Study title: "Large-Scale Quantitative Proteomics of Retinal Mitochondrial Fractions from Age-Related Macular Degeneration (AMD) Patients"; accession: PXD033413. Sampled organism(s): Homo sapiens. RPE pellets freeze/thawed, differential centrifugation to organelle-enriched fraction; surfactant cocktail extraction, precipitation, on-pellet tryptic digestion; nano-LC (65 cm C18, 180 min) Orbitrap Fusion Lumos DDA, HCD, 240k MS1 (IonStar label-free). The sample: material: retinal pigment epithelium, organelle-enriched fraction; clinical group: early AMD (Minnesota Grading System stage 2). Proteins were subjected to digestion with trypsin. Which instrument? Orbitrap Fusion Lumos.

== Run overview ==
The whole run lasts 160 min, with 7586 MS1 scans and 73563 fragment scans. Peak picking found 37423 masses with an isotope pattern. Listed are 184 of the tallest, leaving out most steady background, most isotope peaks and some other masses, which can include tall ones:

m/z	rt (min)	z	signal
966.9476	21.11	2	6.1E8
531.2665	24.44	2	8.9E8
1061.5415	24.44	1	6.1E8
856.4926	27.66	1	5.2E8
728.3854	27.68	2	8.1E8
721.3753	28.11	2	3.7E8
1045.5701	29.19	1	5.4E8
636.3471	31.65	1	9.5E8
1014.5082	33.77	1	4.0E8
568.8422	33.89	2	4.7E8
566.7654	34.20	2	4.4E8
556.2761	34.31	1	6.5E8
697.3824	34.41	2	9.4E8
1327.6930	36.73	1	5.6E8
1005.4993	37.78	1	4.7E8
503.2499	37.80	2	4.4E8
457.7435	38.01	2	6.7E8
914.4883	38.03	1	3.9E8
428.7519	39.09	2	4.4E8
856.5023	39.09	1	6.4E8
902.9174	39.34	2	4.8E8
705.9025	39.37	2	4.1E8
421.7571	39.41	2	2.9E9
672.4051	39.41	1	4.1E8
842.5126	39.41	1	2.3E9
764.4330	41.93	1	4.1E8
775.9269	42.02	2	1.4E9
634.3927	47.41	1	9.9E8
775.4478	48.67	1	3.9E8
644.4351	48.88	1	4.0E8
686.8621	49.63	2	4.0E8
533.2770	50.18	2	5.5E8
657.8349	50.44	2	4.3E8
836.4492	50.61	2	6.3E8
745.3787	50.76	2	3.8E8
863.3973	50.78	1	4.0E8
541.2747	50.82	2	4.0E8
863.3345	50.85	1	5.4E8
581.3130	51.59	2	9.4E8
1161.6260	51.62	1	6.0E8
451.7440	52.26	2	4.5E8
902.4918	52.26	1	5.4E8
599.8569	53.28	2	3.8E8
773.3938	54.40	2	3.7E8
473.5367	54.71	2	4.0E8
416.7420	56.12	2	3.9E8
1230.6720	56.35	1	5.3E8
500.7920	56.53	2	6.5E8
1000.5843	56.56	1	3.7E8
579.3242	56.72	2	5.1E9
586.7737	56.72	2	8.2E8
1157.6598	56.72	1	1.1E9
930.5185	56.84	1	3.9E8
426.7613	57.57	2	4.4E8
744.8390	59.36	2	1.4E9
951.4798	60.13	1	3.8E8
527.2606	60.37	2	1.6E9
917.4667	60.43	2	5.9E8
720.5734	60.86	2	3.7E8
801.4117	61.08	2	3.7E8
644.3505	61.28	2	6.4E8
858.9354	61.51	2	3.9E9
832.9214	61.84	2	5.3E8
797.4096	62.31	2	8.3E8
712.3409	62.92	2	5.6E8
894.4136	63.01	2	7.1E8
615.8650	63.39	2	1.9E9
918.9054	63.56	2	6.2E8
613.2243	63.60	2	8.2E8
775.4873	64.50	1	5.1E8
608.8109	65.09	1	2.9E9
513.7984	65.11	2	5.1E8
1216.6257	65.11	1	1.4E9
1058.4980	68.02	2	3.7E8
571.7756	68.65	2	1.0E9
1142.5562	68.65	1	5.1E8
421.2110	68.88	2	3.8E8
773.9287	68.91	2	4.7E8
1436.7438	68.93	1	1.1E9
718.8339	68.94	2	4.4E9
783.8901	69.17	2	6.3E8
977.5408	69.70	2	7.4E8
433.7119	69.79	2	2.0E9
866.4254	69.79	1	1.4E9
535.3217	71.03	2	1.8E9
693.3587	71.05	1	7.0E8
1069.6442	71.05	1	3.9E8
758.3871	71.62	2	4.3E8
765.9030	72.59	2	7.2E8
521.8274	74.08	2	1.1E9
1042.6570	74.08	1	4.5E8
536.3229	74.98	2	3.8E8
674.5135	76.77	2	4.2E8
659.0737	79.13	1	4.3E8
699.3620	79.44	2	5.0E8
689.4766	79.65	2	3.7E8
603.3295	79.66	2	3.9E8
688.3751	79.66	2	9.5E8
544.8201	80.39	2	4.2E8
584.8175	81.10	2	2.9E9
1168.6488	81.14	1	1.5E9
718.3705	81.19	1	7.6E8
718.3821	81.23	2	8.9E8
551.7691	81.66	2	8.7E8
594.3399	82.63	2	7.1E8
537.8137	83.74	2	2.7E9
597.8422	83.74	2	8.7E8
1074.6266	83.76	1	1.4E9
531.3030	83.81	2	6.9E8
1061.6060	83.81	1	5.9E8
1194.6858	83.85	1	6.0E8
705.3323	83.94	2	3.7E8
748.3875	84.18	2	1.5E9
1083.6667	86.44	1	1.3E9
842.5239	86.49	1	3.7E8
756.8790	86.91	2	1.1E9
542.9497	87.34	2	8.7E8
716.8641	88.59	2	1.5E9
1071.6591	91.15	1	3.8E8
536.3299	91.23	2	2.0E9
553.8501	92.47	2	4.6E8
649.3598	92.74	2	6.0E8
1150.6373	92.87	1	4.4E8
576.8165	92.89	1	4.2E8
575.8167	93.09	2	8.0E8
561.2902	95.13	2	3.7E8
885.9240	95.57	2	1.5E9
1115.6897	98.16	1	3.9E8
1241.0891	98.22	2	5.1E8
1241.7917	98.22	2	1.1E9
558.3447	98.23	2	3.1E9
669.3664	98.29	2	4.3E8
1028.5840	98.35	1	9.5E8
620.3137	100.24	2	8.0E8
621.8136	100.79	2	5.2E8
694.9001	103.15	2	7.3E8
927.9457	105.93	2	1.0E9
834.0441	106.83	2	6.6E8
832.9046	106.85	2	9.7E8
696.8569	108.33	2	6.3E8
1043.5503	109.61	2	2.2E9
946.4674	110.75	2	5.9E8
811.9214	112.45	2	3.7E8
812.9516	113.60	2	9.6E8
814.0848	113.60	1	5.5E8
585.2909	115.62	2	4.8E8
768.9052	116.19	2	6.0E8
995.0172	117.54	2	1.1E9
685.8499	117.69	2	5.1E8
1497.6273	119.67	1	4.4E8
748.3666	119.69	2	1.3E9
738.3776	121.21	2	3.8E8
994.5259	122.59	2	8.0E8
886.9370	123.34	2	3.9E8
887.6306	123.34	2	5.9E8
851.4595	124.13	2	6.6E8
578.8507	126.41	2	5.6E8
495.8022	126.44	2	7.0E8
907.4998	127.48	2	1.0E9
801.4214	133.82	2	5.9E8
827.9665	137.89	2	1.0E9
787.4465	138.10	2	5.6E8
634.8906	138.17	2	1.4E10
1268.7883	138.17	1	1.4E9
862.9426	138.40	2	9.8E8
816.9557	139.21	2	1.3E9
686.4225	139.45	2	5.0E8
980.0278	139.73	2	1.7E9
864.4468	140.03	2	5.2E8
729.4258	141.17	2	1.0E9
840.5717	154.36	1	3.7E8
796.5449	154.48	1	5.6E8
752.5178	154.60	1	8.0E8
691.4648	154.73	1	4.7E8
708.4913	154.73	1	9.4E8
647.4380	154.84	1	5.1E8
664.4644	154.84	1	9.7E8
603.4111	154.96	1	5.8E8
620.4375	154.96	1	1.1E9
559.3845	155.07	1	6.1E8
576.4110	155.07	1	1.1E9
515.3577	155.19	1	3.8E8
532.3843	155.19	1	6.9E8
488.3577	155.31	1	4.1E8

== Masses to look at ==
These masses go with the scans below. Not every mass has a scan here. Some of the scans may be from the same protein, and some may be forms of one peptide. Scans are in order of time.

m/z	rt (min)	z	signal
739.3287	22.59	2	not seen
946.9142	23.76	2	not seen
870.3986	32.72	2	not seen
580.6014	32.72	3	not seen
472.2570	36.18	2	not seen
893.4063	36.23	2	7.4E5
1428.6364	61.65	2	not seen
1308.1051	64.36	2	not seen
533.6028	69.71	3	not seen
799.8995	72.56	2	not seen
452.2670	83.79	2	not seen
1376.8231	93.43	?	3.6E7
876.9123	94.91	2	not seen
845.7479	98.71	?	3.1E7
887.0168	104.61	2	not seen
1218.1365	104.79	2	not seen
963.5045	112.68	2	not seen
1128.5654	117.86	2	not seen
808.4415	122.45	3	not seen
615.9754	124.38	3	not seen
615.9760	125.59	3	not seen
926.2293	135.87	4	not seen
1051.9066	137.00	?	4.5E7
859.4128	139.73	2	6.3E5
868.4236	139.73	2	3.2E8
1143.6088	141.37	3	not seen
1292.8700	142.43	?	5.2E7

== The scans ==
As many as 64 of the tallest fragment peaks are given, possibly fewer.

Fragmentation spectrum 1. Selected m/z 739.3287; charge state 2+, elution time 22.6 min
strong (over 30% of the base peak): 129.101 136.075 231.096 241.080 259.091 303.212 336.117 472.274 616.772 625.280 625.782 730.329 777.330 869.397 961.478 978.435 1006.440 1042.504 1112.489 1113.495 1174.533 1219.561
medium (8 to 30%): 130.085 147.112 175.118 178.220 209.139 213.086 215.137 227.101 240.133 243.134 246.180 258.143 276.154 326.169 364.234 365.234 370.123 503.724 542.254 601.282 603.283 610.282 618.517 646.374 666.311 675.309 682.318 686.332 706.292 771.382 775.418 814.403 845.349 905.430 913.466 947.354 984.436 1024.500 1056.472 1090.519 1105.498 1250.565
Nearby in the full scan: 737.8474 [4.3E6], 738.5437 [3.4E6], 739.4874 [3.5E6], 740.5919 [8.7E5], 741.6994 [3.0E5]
Rank 1: EEEEGEEKLEEK
How sure: high
Source protein: Calnexin (CANX, P27824)
Fragment assignments: {"129.10": "y1-18", "130.09": "y1-17", "147.11": "y1", "231.10": "a2", "241.08": "b2-18", "258.14": "y2-18", "259.09": "b2", "276.15": "y2", "370.12": "b3-18", "601.28": "y10-18^2", "610.28": "y10^2", "646.37": "y5", "775.42": "y6", "961.48": "y8", "1090.52": "y9", "1219.56": "y10"}

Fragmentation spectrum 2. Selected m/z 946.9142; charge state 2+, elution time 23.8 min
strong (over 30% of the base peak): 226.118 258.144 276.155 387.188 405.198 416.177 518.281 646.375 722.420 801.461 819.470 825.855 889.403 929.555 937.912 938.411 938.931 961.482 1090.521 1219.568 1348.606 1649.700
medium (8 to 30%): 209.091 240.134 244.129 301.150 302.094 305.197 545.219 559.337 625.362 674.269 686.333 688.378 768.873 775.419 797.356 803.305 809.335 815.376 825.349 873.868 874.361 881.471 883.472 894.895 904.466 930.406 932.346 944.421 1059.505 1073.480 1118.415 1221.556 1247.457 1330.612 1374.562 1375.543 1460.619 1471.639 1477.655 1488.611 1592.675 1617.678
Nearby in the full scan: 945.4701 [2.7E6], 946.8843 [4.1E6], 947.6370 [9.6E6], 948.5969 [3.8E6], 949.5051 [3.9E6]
Against scan 1, the neutral mass is about 415.17 Da heavier. Recurring here: that scan's y2, y5, y6, y8, y9 and y10. Shifted by that mass: scan 1's b2 to 674.27 (b6 here).
Rank 1: DKGDEEEEGEEKLEEK
How sure: high
Source protein: Calnexin (CANX, P27824)
Fragment assignments: {"226.12": "b2-18", "244.13": "b2", "258.14": "y2-18", "276.16": "y2", "301.15": "b3", "387.19": "y3-18", "405.20": "y3", "416.18": "b4", "518.28": "y4", "545.22": "b5", "646.38": "y5", "674.27": "b6", "775.42": "y6", "803.31": "b7", "809.34": "b14^2", "825.35": "y14^2", "825.86": "y14^2 isotope", "873.87": "b15^2", "874.36": "b15^2 isotope", "889.40": "y15^2", "904.47": "y7", "932.35": "b8", "937.91": "precursor-18^2", "938.41": "precursor-17^2", "961.48": "y8", "1090.52": "y9", "1118.42": "b10", "1219.57": "y10", "1247.46": "b11", "1330.61": "y11-18", "1348.61": "y11", "1375.54": "b12", "1460.62": "y12-17", "1477.66": "y12", "1592.68": "y13", "1617.68": "b14", "1649.70": "y14"}

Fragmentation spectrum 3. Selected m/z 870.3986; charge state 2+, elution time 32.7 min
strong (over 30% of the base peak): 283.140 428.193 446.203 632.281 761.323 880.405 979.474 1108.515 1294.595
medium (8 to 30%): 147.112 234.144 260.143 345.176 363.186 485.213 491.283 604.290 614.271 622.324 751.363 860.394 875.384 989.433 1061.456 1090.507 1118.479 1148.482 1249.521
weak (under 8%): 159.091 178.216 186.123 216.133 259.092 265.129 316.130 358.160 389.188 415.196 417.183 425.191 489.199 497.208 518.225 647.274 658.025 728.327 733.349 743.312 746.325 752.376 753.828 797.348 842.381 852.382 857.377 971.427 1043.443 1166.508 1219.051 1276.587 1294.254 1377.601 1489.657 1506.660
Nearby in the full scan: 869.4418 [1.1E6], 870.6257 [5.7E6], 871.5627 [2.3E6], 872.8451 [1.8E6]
Rank 1: YD(-h2o)GKWEVEEMKESK
How sure: fairly high
Source protein: Calnexin (CANX, P27824)
Fragment assignments: {"147.11": "y1", "159.09": "immonium W", "186.12": "int GK", "216.13": "y2-18", "234.14": "y2", "259.09": "int EE", "260.14": "int MK", "283.14": "int D(-h2o)GK", "316.13": "int WE", "345.18": "y3-18", "358.16": "int EVE", "363.19": "y3", "415.20": "int WEV", "428.19": "b4-18", "446.20": "b4", "489.20": "int VEEM", "491.28": "y4", "518.23": "int EEMK", "604.29": "a5", "614.27": "b5-18", "622.32": "y5", "632.28": "b5", "733.35": "y6-18", "743.31": "b6-18", "751.36": "y6", "753.83": "b12^2", "761.32": "b6", "797.35": "b13^2", "842.38": "b7-18", "860.39": "b7", "880.41": "y7", "971.43": "b8-18", "979.47": "y8", "989.43": "b8", "1090.51": "y9-18", "1108.52": "y9", "1118.48": "b9", "1249.52": "b10", "1276.59": "y10-18", "1294.60": "y10", "1377.60": "b11", "1506.66": "b12"}

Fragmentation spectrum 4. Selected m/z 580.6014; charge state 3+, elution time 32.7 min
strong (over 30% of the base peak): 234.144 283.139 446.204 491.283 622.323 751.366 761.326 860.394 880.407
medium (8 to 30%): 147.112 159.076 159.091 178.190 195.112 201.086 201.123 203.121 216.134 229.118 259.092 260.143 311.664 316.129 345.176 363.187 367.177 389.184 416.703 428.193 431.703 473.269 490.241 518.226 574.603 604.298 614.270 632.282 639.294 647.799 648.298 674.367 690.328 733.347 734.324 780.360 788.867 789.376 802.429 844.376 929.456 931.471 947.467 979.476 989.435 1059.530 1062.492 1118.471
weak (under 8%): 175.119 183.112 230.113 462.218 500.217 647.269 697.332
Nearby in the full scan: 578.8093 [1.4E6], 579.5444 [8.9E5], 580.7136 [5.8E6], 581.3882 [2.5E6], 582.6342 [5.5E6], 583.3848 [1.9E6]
The same neutral mass as scan 3, in a different charge state and at about the same time. Recurring here: scan 3's y1, y2, y3, y4, y5, y6, y7 and y8.
Rank 1: YD(-h2o)GKWEVEEMKESK
How sure: fairly high
Source protein: Calnexin (CANX, P27824)
Fragment assignments: {"147.11": "y1", "159.09": "immonium W", "201.12": "int EV-28", "216.13": "y2-18", "229.12": "int EV", "234.14": "y2", "259.09": "int EE", "260.14": "int MK", "283.14": "int D(-h2o)GK", "311.66": "y5^2", "316.13": "int WE", "345.18": "y3-18", "363.19": "y3", "367.18": "y6-18^2", "389.18": "int EMK", "428.19": "b4-18", "431.70": "y7-18^2", "446.20": "b4", "473.27": "y4-18", "490.24": "y8^2", "491.28": "y4", "518.23": "int EEMK", "574.60": "precursor-18^3", "614.27": "b5-18", "622.32": "y5", "632.28": "b5", "639.29": "y10-17^2", "647.80": "y10^2", "648.30": "y10^2 isotope", "733.35": "y6-18", "751.37": "y6", "761.33": "b6", "780.36": "y13-17^2", "788.87": "y13^2", "860.39": "b7", "880.41": "y7", "979.48": "y8", "989.44": "b8", "1118.47": "b9"}

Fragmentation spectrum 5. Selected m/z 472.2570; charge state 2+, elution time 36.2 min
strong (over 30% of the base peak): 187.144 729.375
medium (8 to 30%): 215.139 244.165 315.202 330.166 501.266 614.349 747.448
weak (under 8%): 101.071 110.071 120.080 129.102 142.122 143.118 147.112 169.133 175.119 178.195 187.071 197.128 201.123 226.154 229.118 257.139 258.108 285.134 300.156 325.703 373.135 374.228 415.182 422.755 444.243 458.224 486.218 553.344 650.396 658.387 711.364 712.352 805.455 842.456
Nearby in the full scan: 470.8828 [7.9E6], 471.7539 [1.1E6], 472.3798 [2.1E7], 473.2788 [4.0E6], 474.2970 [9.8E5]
Rank 1: TIDIGEAPK
How sure: high
Source protein: Transmembrane emp24 domain-containing protein 2 (TMED2, Q15363)
Fragment assignments: {"129.10": "y1-18", "147.11": "y1", "187.07": "int GE", "187.14": "a2", "197.13": "b2-18", "201.12": "int ID-28", "215.14": "b2", "226.15": "y2-18", "229.12": "int ID", "244.17": "y2", "258.11": "int GEA", "300.16": "int IGE", "315.20": "y3", "330.17": "b3", "415.18": "int DIGE", "444.24": "y4", "501.27": "y5", "614.35": "y6", "711.36": "y7-18", "712.35": "y7-17", "729.38": "y7", "842.46": "y8"}

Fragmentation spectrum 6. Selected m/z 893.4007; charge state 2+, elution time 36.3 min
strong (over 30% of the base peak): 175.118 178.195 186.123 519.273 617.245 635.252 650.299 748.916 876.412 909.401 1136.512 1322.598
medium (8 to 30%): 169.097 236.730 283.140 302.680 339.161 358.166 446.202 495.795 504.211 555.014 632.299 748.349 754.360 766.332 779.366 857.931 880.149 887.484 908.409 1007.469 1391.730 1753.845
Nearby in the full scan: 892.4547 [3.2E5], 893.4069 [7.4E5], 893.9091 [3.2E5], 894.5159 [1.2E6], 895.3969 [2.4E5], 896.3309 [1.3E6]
Rank 1: YDGKWEVEEMKES(fo)K
How sure: fairly high
Source protein: Calnexin (CANX, P27824)
Fragment assignments: {"446.20": "b4-18", "504.21": "int MKES(fo)", "519.27": "y4", "632.30": "y5-18", "650.30": "b5", "754.36": "y12^2", "779.37": "y6", "908.41": "y7", "1007.47": "y8", "1136.51": "b9", "1322.60": "y10"}

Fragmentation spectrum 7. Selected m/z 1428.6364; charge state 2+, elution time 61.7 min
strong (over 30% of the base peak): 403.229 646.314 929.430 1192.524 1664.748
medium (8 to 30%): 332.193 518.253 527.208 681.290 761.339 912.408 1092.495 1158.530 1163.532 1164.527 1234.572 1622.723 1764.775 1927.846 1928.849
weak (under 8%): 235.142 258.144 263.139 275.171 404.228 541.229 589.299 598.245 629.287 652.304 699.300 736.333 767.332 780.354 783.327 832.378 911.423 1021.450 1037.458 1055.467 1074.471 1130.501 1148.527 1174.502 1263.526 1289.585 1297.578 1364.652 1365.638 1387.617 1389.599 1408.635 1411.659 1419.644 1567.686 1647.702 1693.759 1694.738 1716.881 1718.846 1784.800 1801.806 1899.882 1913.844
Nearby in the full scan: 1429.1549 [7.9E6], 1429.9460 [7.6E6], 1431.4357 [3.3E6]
Rank 1: VYYDGTVEQHPFGEAAYPADGADAGQK
How sure: high
Source protein: UPF0669 protein C6orf120 (C6orf120, Q7Z4R8)
Fragment assignments: {"235.14": "a2", "258.14": "y2-17", "263.14": "b2", "275.17": "y2", "332.19": "y3", "403.23": "y4", "518.25": "y5", "527.21": "int PADGAD", "541.23": "b4", "589.30": "y6", "598.25": "b5", "629.29": "y7-17", "646.31": "y7", "681.29": "b6-18", "699.30": "b6", "761.34": "y8", "780.35": "b7-18", "832.38": "y9", "911.42": "y10-18", "912.41": "y10-17", "929.43": "y10", "1021.45": "y20-17^2", "1037.46": "b9-18", "1055.47": "b9", "1074.47": "y11-18", "1092.50": "y11", "1158.53": "y23^2", "1163.53": "y12", "1164.53": "a10", "1174.50": "b10-18", "1192.52": "b10", "1234.57": "y13", "1289.59": "b11", "1297.58": "y25^2", "1419.64": "precursor-18^2", "1567.69": "y16", "1622.72": "b14", "1664.75": "y17", "1693.76": "b15", "1764.78": "b16", "1784.80": "y18-17", "1801.81": "y18", "1927.85": "b17", "1928.85": "b17 isotope"}

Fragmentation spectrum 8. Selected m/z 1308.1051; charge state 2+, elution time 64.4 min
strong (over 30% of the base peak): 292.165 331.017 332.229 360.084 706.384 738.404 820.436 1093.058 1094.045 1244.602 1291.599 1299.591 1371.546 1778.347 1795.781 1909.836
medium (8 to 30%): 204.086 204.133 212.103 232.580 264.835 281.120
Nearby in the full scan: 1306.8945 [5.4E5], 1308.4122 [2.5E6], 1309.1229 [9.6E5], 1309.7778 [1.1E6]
Rank 1: C(pyrocam)ESAPGC(cam)GVWQRPVIDNPNYKGK
How sure: low
Source protein: Calnexin (CANX, P27824), if the peptide is right
Fragment assignments: {"204.13": "y2", "212.10": "int NP", "292.17": "int YK", "332.23": "y3", "360.08": "b3", "706.38": "y6", "820.44": "y7", "1093.06": "y19^2", "1299.59": "precursor-17^2", "1371.55": "b12", "1795.78": "b16", "1909.84": "b17"}

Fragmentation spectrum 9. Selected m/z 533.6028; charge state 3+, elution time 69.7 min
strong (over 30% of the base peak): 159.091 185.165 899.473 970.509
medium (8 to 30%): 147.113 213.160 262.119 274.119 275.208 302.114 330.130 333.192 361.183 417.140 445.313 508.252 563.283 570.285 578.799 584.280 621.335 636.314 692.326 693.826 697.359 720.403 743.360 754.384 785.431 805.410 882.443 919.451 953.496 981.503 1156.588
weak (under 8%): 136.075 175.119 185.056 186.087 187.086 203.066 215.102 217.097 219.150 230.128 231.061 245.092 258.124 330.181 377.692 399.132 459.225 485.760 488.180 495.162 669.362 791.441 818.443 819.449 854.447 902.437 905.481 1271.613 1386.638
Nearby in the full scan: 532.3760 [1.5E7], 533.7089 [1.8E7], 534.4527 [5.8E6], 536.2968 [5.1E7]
Rank 1: IVDDWAND(-h2o)GWGLKK
How sure: fairly high
Source protein: Calnexin (CANX, P27824)
Fragment assignments: {"147.11": "y1", "159.09": "immonium W", "185.17": "a2", "186.09": "int AN", "203.07": "int DD-28", "213.16": "b2", "215.10": "int VD", "230.13": "int WA-28", "231.06": "int DD", "258.12": "int WA", "274.12": "int DW-28", "275.21": "y2", "302.11": "int DW", "330.13": "int VDD", "417.14": "int DDW", "445.31": "y4", "485.76": "y9^2", "488.18": "int DDWA", "570.29": "y10-17^2", "578.80": "y10^2", "636.31": "y11^2", "693.83": "y12^2", "743.36": "y13^2", "785.43": "y7", "882.44": "y8-17", "899.47": "y8", "970.51": "y9", "1156.59": "y10", "1271.61": "y11", "1386.64": "y12"}

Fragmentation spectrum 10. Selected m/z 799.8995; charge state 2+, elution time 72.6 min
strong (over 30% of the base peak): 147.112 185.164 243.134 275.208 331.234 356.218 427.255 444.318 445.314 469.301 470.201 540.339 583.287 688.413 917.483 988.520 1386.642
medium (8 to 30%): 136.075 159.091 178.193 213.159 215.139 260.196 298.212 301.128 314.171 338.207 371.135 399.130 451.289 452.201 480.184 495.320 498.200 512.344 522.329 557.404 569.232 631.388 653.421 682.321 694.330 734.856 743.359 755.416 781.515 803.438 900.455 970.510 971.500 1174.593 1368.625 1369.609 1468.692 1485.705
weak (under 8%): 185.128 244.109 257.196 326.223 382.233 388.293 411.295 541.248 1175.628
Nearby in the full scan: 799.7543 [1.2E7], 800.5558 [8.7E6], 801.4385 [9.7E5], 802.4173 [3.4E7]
Rank 1: IVD(-h2o)DWANDGWGLKK
How sure: low
Also possible: IVDD(-h2o)WANDGWGLKK, low
Source protein: Calnexin (CANX, P27824)
Fragment assignments for the first candidate: {"147.11": "y1", "159.09": "immonium W", "185.16": "a2", "213.16": "b2", "244.11": "int GW", "257.20": "y2-18", "275.21": "y2", "301.13": "int GWG", "388.29": "y3", "399.13": "int D(-h2o)DW", "445.31": "y4", "498.20": "int VD(-h2o)DW", "631.39": "y5", "682.32": "b6", "688.41": "y6", "734.86": "y13-17^2", "743.36": "y13^2", "803.44": "y7", "900.46": "y8-17", "917.48": "y8", "970.51": "y9-18", "971.50": "y9-17", "988.52": "y9", "1174.59": "y10", "1368.63": "y12-18", "1369.61": "y12-17", "1386.64": "y12", "1468.69": "y13-17", "1485.71": "y13"}

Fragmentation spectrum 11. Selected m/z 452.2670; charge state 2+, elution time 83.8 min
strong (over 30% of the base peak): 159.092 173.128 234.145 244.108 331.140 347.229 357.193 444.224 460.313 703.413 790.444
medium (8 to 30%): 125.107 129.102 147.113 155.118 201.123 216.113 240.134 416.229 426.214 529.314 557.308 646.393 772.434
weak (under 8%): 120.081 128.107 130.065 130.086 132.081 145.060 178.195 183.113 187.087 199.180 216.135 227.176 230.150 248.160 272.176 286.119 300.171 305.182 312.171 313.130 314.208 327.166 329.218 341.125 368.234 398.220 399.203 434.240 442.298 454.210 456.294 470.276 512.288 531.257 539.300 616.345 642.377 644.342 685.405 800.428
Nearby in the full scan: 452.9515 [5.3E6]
Rank 1: LSGWILSK
How sure: high
Source protein: Calnexin (CANX, P27824)
Fragment assignments: {"129.10": "y1-18", "130.09": "y1-17", "145.06": "int SG", "147.11": "y1", "159.09": "immonium W", "173.13": "a2", "183.11": "b2-18", "199.18": "int IL-28", "201.12": "b2", "216.11": "int GW-28", "216.14": "y2-18", "227.18": "int IL", "230.15": "a3", "234.15": "y2", "240.13": "b3-18", "244.11": "int GW", "272.18": "int WI-28", "300.17": "int WI", "313.13": "int SGW-18", "314.21": "int ILS", "329.22": "y3-18", "331.14": "int SGW", "347.23": "y3", "357.19": "int GWI", "416.23": "a4", "426.21": "b4-18", "442.30": "y4-18", "444.22": "b4", "460.31": "y4", "470.28": "int GWIL", "529.31": "a5", "539.30": "b5-18", "557.31": "b5", "646.39": "y5", "685.41": "y6-18", "703.41": "y6", "772.43": "y7-18", "790.44": "y7"}

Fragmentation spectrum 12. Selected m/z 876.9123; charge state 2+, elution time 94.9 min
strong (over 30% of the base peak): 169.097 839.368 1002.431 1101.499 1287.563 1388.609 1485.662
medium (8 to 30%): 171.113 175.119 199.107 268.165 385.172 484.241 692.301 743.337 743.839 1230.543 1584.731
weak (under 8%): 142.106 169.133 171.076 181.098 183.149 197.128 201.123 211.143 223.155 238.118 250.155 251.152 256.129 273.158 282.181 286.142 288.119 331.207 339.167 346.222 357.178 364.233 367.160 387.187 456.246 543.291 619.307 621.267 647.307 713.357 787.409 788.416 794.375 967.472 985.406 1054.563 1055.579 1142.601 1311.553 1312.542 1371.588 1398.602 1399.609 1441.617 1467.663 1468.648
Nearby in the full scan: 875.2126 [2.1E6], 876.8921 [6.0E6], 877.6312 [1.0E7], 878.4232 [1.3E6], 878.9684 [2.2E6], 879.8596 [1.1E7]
Rank 1: APVPTGEVYFAD(-h2o)SFDR
How sure: low
Also possible: APVPTGEVYFADSFD(-h2o)R, low; APVPTGEVYFADS(-h2o)FDR, very low
Source protein: Calnexin (CANX, P27824)
Fragment assignments for the first candidate: {"169.10": "b2", "169.13": "int PV-28", "171.11": "int PT-28", "175.12": "y1", "181.10": "int PT-18", "197.13": "int PV", "199.11": "int PT", "238.12": "int PTG-18", "250.16": "b3-18", "256.13": "int PTG", "268.17": "b3", "286.14": "int GEV", "288.12": "int TGE", "385.17": "int PTGE", "387.19": "int TGEV", "484.24": "int PTGEV", "621.27": "y5", "647.31": "int PTGEVY", "692.30": "y6", "743.34": "y13^2", "743.84": "y13^2 isotope", "839.37": "y7", "985.41": "y8-17", "1002.43": "y8", "1101.50": "y9", "1230.54": "y10", "1287.56": "y11", "1371.59": "y12-17", "1388.61": "y12", "1467.66": "y13-18", "1468.65": "y13-17", "1485.66": "y13", "1584.73": "y14"}

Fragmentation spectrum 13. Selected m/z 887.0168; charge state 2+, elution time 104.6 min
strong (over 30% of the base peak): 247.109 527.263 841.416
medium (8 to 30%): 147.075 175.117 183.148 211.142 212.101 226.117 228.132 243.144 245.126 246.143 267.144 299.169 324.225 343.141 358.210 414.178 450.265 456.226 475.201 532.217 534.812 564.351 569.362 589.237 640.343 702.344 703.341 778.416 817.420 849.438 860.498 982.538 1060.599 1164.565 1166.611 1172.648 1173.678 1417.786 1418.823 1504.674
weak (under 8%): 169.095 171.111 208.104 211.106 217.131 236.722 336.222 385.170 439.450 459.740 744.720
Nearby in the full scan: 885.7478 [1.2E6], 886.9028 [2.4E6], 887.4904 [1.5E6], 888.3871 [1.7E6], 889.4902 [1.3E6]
Rank 1: LNKPFLFDTKPLIVQ
How sure: high
Source protein: Calnexin (CANX, P27824)
Fragment assignments: {"147.08": "y1", "211.11": "b2-17", "228.13": "b2", "246.14": "y2", "569.36": "y5", "860.50": "b7", "1060.60": "y9", "1173.68": "y10"}

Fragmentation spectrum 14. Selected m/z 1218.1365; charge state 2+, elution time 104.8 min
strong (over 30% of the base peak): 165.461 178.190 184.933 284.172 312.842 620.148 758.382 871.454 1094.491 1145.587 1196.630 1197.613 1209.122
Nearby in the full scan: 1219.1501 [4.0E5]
Rank 1: RFPLEDIPLDEKEAAQWLHK
How sure: low
Source protein: 1-acyl-sn-glycerol-3-phosphate acyltransferase gamma (AGPAT3, Q9NRZ7), if the peptide is right
Fragment assignments: {"284.17": "y2", "758.38": "b6", "871.45": "b7", "1196.63": "b10", "1209.12": "precursor-18^2"}

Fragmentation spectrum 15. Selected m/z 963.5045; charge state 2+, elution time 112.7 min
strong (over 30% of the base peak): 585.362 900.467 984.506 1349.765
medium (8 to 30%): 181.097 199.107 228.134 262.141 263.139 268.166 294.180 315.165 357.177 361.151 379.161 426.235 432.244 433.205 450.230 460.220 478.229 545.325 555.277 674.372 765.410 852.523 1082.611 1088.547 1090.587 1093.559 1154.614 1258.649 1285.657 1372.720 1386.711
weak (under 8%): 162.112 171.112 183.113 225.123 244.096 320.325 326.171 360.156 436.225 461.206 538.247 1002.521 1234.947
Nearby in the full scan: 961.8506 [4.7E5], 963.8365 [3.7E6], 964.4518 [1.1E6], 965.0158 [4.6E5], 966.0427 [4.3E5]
Rank 1: PTLNELGISTPEELGLDK
How sure: high
Source protein: Cytochrome c oxidase subunit 5A, mitochondrial (COX5A, P20674)
Fragment assignments: {"171.11": "a2", "181.10": "b2-18", "199.11": "b2", "262.14": "y2", "294.18": "b3-18", "357.18": "int LNE", "426.24": "b4", "432.24": "y4", "538.25": "b5-17", "545.33": "y5", "555.28": "b5", "674.37": "y6", "900.47": "y8", "1088.55": "y10", "1258.65": "y12"}

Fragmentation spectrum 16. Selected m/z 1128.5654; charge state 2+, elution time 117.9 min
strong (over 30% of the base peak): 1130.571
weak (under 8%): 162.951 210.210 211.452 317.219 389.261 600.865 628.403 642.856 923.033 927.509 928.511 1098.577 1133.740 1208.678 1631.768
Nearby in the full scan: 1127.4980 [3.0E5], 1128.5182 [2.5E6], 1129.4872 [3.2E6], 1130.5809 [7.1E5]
Rank 1: RTMSAQIEGGVHGLHSYEKR
How sure: low
Source protein: Inosine-5'-monophosphate dehydrogenase 1 (IMPDH1, P20839), if the peptide is right
Fragment assignments: {"1130.57": "b11"}

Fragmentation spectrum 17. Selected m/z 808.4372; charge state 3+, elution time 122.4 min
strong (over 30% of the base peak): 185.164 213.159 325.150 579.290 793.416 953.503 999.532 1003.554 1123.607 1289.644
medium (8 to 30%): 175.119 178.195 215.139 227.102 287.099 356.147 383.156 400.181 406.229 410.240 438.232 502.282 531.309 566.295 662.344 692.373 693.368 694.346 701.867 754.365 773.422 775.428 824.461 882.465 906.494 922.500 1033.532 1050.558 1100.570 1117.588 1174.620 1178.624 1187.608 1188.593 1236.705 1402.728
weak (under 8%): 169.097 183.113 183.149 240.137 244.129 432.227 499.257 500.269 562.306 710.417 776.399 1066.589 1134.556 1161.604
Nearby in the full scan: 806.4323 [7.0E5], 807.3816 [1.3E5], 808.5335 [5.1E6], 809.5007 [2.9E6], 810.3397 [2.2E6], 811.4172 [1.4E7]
Rank 1: ELRPTLNELGISTPEELGLDKV
How sure: fairly high
Source protein: Cytochrome c oxidase subunit 5A, mitochondrial (COX5A, P20674)
Fragment assignments: {"215.14": "a2", "240.14": "b4-17^2", "500.27": "y9^2", "531.31": "y5", "562.31": "b10^2", "710.42": "b6", "824.46": "b7", "953.50": "b8", "999.53": "y9", "1066.59": "b9", "1100.57": "y10", "1123.61": "b10", "1187.61": "y11", "1236.71": "b11"}

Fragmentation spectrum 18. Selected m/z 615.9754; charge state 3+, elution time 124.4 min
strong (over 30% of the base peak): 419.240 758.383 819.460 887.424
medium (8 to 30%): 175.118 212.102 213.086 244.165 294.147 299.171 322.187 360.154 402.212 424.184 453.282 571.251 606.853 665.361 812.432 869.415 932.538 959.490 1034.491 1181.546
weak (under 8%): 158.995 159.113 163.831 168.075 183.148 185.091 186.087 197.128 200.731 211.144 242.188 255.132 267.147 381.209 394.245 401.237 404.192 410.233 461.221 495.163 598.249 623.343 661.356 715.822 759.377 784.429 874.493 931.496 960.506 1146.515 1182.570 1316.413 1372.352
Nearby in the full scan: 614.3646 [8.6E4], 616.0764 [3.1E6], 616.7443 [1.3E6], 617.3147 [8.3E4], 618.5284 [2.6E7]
Rank 1: KIPNPDFFED(-h2o)LEPFR
How sure: fairly high
Source protein: Calnexin (CANX, P27824)
Fragment assignments: {"175.12": "y1", "183.15": "int IP-28", "185.09": "int PD-28", "211.14": "int IP", "212.10": "int PN", "213.09": "int PD", "242.19": "b2", "322.19": "y2", "360.15": "int PDF", "402.21": "y3-17", "419.24": "y3", "424.18": "int FFE", "453.28": "b4", "571.25": "int PNPDF", "665.36": "b6", "758.38": "y6", "784.43": "a7", "812.43": "b7", "869.42": "y7-18", "887.42": "y7", "959.49": "b8", "1034.49": "y8"}

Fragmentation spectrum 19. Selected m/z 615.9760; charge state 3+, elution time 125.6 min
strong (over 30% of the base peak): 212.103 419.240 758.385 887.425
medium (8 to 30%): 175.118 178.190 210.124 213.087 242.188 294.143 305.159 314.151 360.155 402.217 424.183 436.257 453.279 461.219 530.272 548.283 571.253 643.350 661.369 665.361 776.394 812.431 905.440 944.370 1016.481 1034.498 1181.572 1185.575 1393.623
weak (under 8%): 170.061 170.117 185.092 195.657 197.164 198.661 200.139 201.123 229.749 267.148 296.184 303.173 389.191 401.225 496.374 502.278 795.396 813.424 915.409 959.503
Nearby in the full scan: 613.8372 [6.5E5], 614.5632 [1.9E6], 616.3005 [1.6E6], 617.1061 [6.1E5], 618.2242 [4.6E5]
The same precursor as scan 18. The peaks in common include scan 18's b6, b7, b8, y1, y3, y6, y7 and y8.
Rank 1: KIPNPDFFED(-h2o)LEPFR
How sure: fairly high
Source protein: Calnexin (CANX, P27824)
Fragment assignments: {"175.12": "y1", "185.09": "int PD-28", "210.12": "y3^2", "212.10": "int PN", "213.09": "int PD", "242.19": "b2", "305.16": "y2-17", "360.16": "int PDF", "402.22": "y3-17", "419.24": "y3", "424.18": "int PNPD", "436.26": "b4-17", "453.28": "b4", "530.27": "y4-18", "548.28": "y4", "571.25": "int PNPDF", "643.35": "y5-18", "661.37": "y5", "665.36": "b6", "758.39": "y6", "795.40": "b7-17", "812.43": "b7", "887.43": "y7", "959.50": "b8", "1016.48": "y8-18", "1034.50": "y8", "1181.57": "y9", "1185.58": "b10", "1393.62": "y11"}

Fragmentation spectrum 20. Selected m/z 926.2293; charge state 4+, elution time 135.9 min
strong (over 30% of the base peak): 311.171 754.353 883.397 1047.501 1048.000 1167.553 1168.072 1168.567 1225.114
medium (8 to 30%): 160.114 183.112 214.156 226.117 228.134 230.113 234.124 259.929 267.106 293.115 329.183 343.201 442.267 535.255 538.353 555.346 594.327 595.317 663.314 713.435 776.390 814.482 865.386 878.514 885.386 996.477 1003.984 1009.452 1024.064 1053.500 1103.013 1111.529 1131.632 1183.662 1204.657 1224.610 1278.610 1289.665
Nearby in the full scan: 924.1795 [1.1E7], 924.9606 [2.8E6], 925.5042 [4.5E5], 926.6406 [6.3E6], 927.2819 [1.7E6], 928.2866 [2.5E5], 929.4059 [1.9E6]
Rank 1: LNKPFLFDTKPLIVQYEVNFQNGIEC(cam)GGAYVK
How sure: fairly high
Source protein: Calnexin (CANX, P27824)
Fragment assignments: {"228.13": "b2", "594.33": "y6", "713.44": "b6", "754.35": "y7", "865.39": "y8-18", "883.40": "y8", "996.48": "y9", "1024.06": "b17^2", "1053.50": "y10", "1167.55": "y11", "1204.66": "b10"}

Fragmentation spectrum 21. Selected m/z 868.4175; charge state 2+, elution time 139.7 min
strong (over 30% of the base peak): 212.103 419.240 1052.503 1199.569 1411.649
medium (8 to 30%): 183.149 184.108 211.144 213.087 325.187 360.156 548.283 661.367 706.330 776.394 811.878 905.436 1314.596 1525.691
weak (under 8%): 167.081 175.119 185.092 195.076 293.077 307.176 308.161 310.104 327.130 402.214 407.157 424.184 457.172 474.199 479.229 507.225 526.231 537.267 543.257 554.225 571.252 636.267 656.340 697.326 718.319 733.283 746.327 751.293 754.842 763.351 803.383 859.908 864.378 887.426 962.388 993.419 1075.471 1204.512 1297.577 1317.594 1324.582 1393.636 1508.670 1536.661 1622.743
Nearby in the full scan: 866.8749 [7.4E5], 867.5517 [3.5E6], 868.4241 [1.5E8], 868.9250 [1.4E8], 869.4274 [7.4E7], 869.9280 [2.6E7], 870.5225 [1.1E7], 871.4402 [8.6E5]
Against scan 19, the neutral mass is about 110.09 Da lighter. Recurring here: that scan's y1, y3, y4 and y5. Shifted by that mass: scan 19's b10 to 1075.47 (b9 here).
Rank 1: IPNPDFFEDLEPFR
How sure: high
Source protein: Calnexin (CANX, P27824)
Fragment assignments: {"175.12": "y1", "183.15": "a2", "184.11": "int PN-28", "185.09": "int PD-28", "211.14": "b2", "212.10": "int PN", "213.09": "int PD", "307.18": "b3-18", "308.16": "b3-17", "325.19": "b3", "327.13": "int NPD", "360.16": "int PDF", "402.21": "y3-17", "419.24": "y3", "424.18": "int FFE", "474.20": "int NPDF", "507.23": "int PDFF", "537.27": "b5", "548.28": "y4", "571.25": "int PNPDF", "636.27": "int PDFFE", "661.37": "y5", "697.33": "y11-18^2", "706.33": "y11^2", "718.32": "int PNPDFF", "751.29": "int PDFFED", "754.84": "y12-17^2", "763.35": "y12^2", "776.39": "y6", "811.88": "y13^2", "859.91": "precursor-17^2", "887.43": "y7-18", "905.44": "y7", "1052.50": "y8", "1075.47": "b9", "1199.57": "y9", "1297.58": "y10-17", "1314.60": "y10", "1317.59": "b11", "1393.64": "y11-18", "1411.65": "y11", "1508.67": "y12-17", "1525.69": "y12", "1622.74": "y13"}

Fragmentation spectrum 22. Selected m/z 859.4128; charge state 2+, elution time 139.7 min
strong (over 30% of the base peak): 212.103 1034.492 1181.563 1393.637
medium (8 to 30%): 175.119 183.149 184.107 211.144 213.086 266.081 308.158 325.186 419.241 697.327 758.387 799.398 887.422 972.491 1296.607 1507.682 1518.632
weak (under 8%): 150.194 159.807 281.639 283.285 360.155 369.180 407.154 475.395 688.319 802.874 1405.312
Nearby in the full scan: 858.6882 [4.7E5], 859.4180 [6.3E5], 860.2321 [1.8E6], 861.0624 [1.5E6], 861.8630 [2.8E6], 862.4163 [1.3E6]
Compared with scan 21, the neutral mass is about 18.01 Da lighter. Shared peaks include scan 21's b2, b3, y1 and y3. Moved by the same mass: that scan's y6 to 758.39, y7 to 887.42, y8 to 1034.49, y9 to 1181.56, y10 to 1296.61.
Rank 1: IPNPDFFED(-h2o)LEPFR
How sure: medium
Also possible: IPNPDFFEDLE(-h2o)PFR, very low
Source protein: Calnexin (CANX, P27824)
Fragment assignments for the first candidate: {"175.12": "y1", "183.15": "a2", "184.11": "int PN-28", "211.14": "b2", "212.10": "int PN", "213.09": "int PD", "308.16": "b3-17", "325.19": "b3", "360.16": "int PDF", "419.24": "y3", "688.32": "y11-18^2", "697.33": "y11^2", "758.39": "y6", "802.87": "y13^2", "887.42": "y7", "1034.49": "y8", "1181.56": "y9", "1296.61": "y10", "1393.64": "y11", "1507.68": "y12"}

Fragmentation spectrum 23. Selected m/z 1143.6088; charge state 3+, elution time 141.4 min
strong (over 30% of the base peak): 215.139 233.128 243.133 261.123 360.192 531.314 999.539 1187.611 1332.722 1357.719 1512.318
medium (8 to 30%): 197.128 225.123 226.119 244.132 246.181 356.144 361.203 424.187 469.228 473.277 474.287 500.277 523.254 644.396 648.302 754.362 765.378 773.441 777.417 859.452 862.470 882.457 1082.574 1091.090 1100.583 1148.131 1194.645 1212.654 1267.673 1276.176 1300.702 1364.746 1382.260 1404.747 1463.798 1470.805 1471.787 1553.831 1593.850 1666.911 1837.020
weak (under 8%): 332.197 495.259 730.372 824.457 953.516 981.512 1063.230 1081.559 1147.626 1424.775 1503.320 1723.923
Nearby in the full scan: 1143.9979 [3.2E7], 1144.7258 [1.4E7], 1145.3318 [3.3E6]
Against scan 17, the neutral mass is about 1005.51 Da heavier. Recurring here: scan 17's y5, y9, y9^2, y10 and y11.
Rank 1: EIYPYVIQELRPTLNELGISTPEELGLDKV
How sure: high
Source protein: Cytochrome c oxidase subunit 5A, mitochondrial (COX5A, P20674)
Fragment assignments: {"215.14": "a2", "225.12": "b2-18", "233.13": "int YP-28", "243.13": "b2", "246.18": "y2", "261.12": "int YP", "356.14": "int PEE", "360.19": "int PYV", "361.20": "y3", "424.19": "int YPY", "469.23": "int PEEL", "473.28": "int PYVI", "474.29": "y4", "500.28": "y9^2", "523.25": "int YPYV", "531.31": "y5", "644.40": "y6", "648.30": "b5-18", "730.37": "int PYVIQE", "765.38": "b6", "773.44": "y7", "981.51": "y9-18", "999.54": "y9", "1082.57": "y10-18", "1091.09": "y20^2", "1100.58": "y10", "1147.63": "y21^2", "1148.13": "y21^2 isotope", "1187.61": "y11", "1267.67": "y23-17^2", "1276.18": "y23^2", "1300.70": "y12", "1332.72": "y24^2", "1357.72": "y13", "1382.26": "y25^2", "1404.75": "b11", "1463.80": "y26^2", "1470.81": "y14", "1503.32": "y27-18^2", "1512.32": "y27^2", "1593.85": "y28^2"}

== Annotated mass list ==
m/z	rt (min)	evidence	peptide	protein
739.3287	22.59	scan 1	EEEEGEEKLEEK	CANX
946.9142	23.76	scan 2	DKGDEEEEGEEKLEEK	CANX
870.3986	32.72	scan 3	YD(-h2o)GKWEVEEMKESK	CANX
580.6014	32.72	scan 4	YD(-h2o)GKWEVEEMKESK	CANX
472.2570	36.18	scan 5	TIDIGEAPK	TMED2
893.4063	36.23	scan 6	YDGKWEVEEMKES(fo)K	CANX
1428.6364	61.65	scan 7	VYYDGTVEQHPFGEAAYPADGADAGQK	C6orf120
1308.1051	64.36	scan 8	C(pyrocam)ESAPGC(cam)GVWQRPVIDNPNYKGK (only a guess)	CANX, if the peptide is right
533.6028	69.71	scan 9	IVDDWAND(-h2o)GWGLKK	CANX
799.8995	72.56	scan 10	IVD(-h2o)DWANDGWGLKK (site uncertain)	CANX
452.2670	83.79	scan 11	LSGWILSK	CANX
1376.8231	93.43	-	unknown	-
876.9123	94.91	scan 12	APVPTGEVYFAD(-h2o)SFDR (site uncertain)	CANX
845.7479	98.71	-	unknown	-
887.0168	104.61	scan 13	LNKPFLFDTKPLIVQ	CANX
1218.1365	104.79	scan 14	RFPLEDIPLDEKEAAQWLHK (uncertain)	AGPAT3, if the peptide is right
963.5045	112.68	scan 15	PTLNELGISTPEELGLDK	COX5A
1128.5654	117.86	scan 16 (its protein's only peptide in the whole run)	RTMSAQIEGGVHGLHSYEKR (uncertain)	IMPDH1, if the peptide is right (rests on one peptide)
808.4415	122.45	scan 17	ELRPTLNELGISTPEELGLDKV	COX5A
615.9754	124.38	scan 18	KIPNPDFFED(-h2o)LEPFR	CANX
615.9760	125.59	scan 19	KIPNPDFFED(-h2o)LEPFR	CANX
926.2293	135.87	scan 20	LNKPFLFDTKPLIVQYEVNFQNGIEC(cam)GGAYVK	CANX
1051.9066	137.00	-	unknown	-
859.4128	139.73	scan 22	IPNPDFFED(-h2o)LEPFR (site uncertain)	CANX
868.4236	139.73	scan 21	IPNPDFFEDLEPFR	CANX
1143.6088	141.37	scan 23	EIYPYVIQELRPTLNELGISTPEELGLDKV	COX5A
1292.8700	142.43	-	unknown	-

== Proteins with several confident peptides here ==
- Scans 1, 2, 3, 4, 6, 9, 10, 11, 12, 13, 18, 19, 20, 21 and 22: 10 peptides of Calnexin (CANX, P27824). These scans cover residues 62-77, 80-87, 100-113, 135-166, 401-415, 446-459 and 536-551 of its 592 residues. Scan 8 may belong here too.
- Scans 15, 17 and 23: 3 peptides of Cytochrome c oxidase subunit 5A, mitochondrial (COX5A, P20674). These scans cover residues 121-150 of its 150 residues.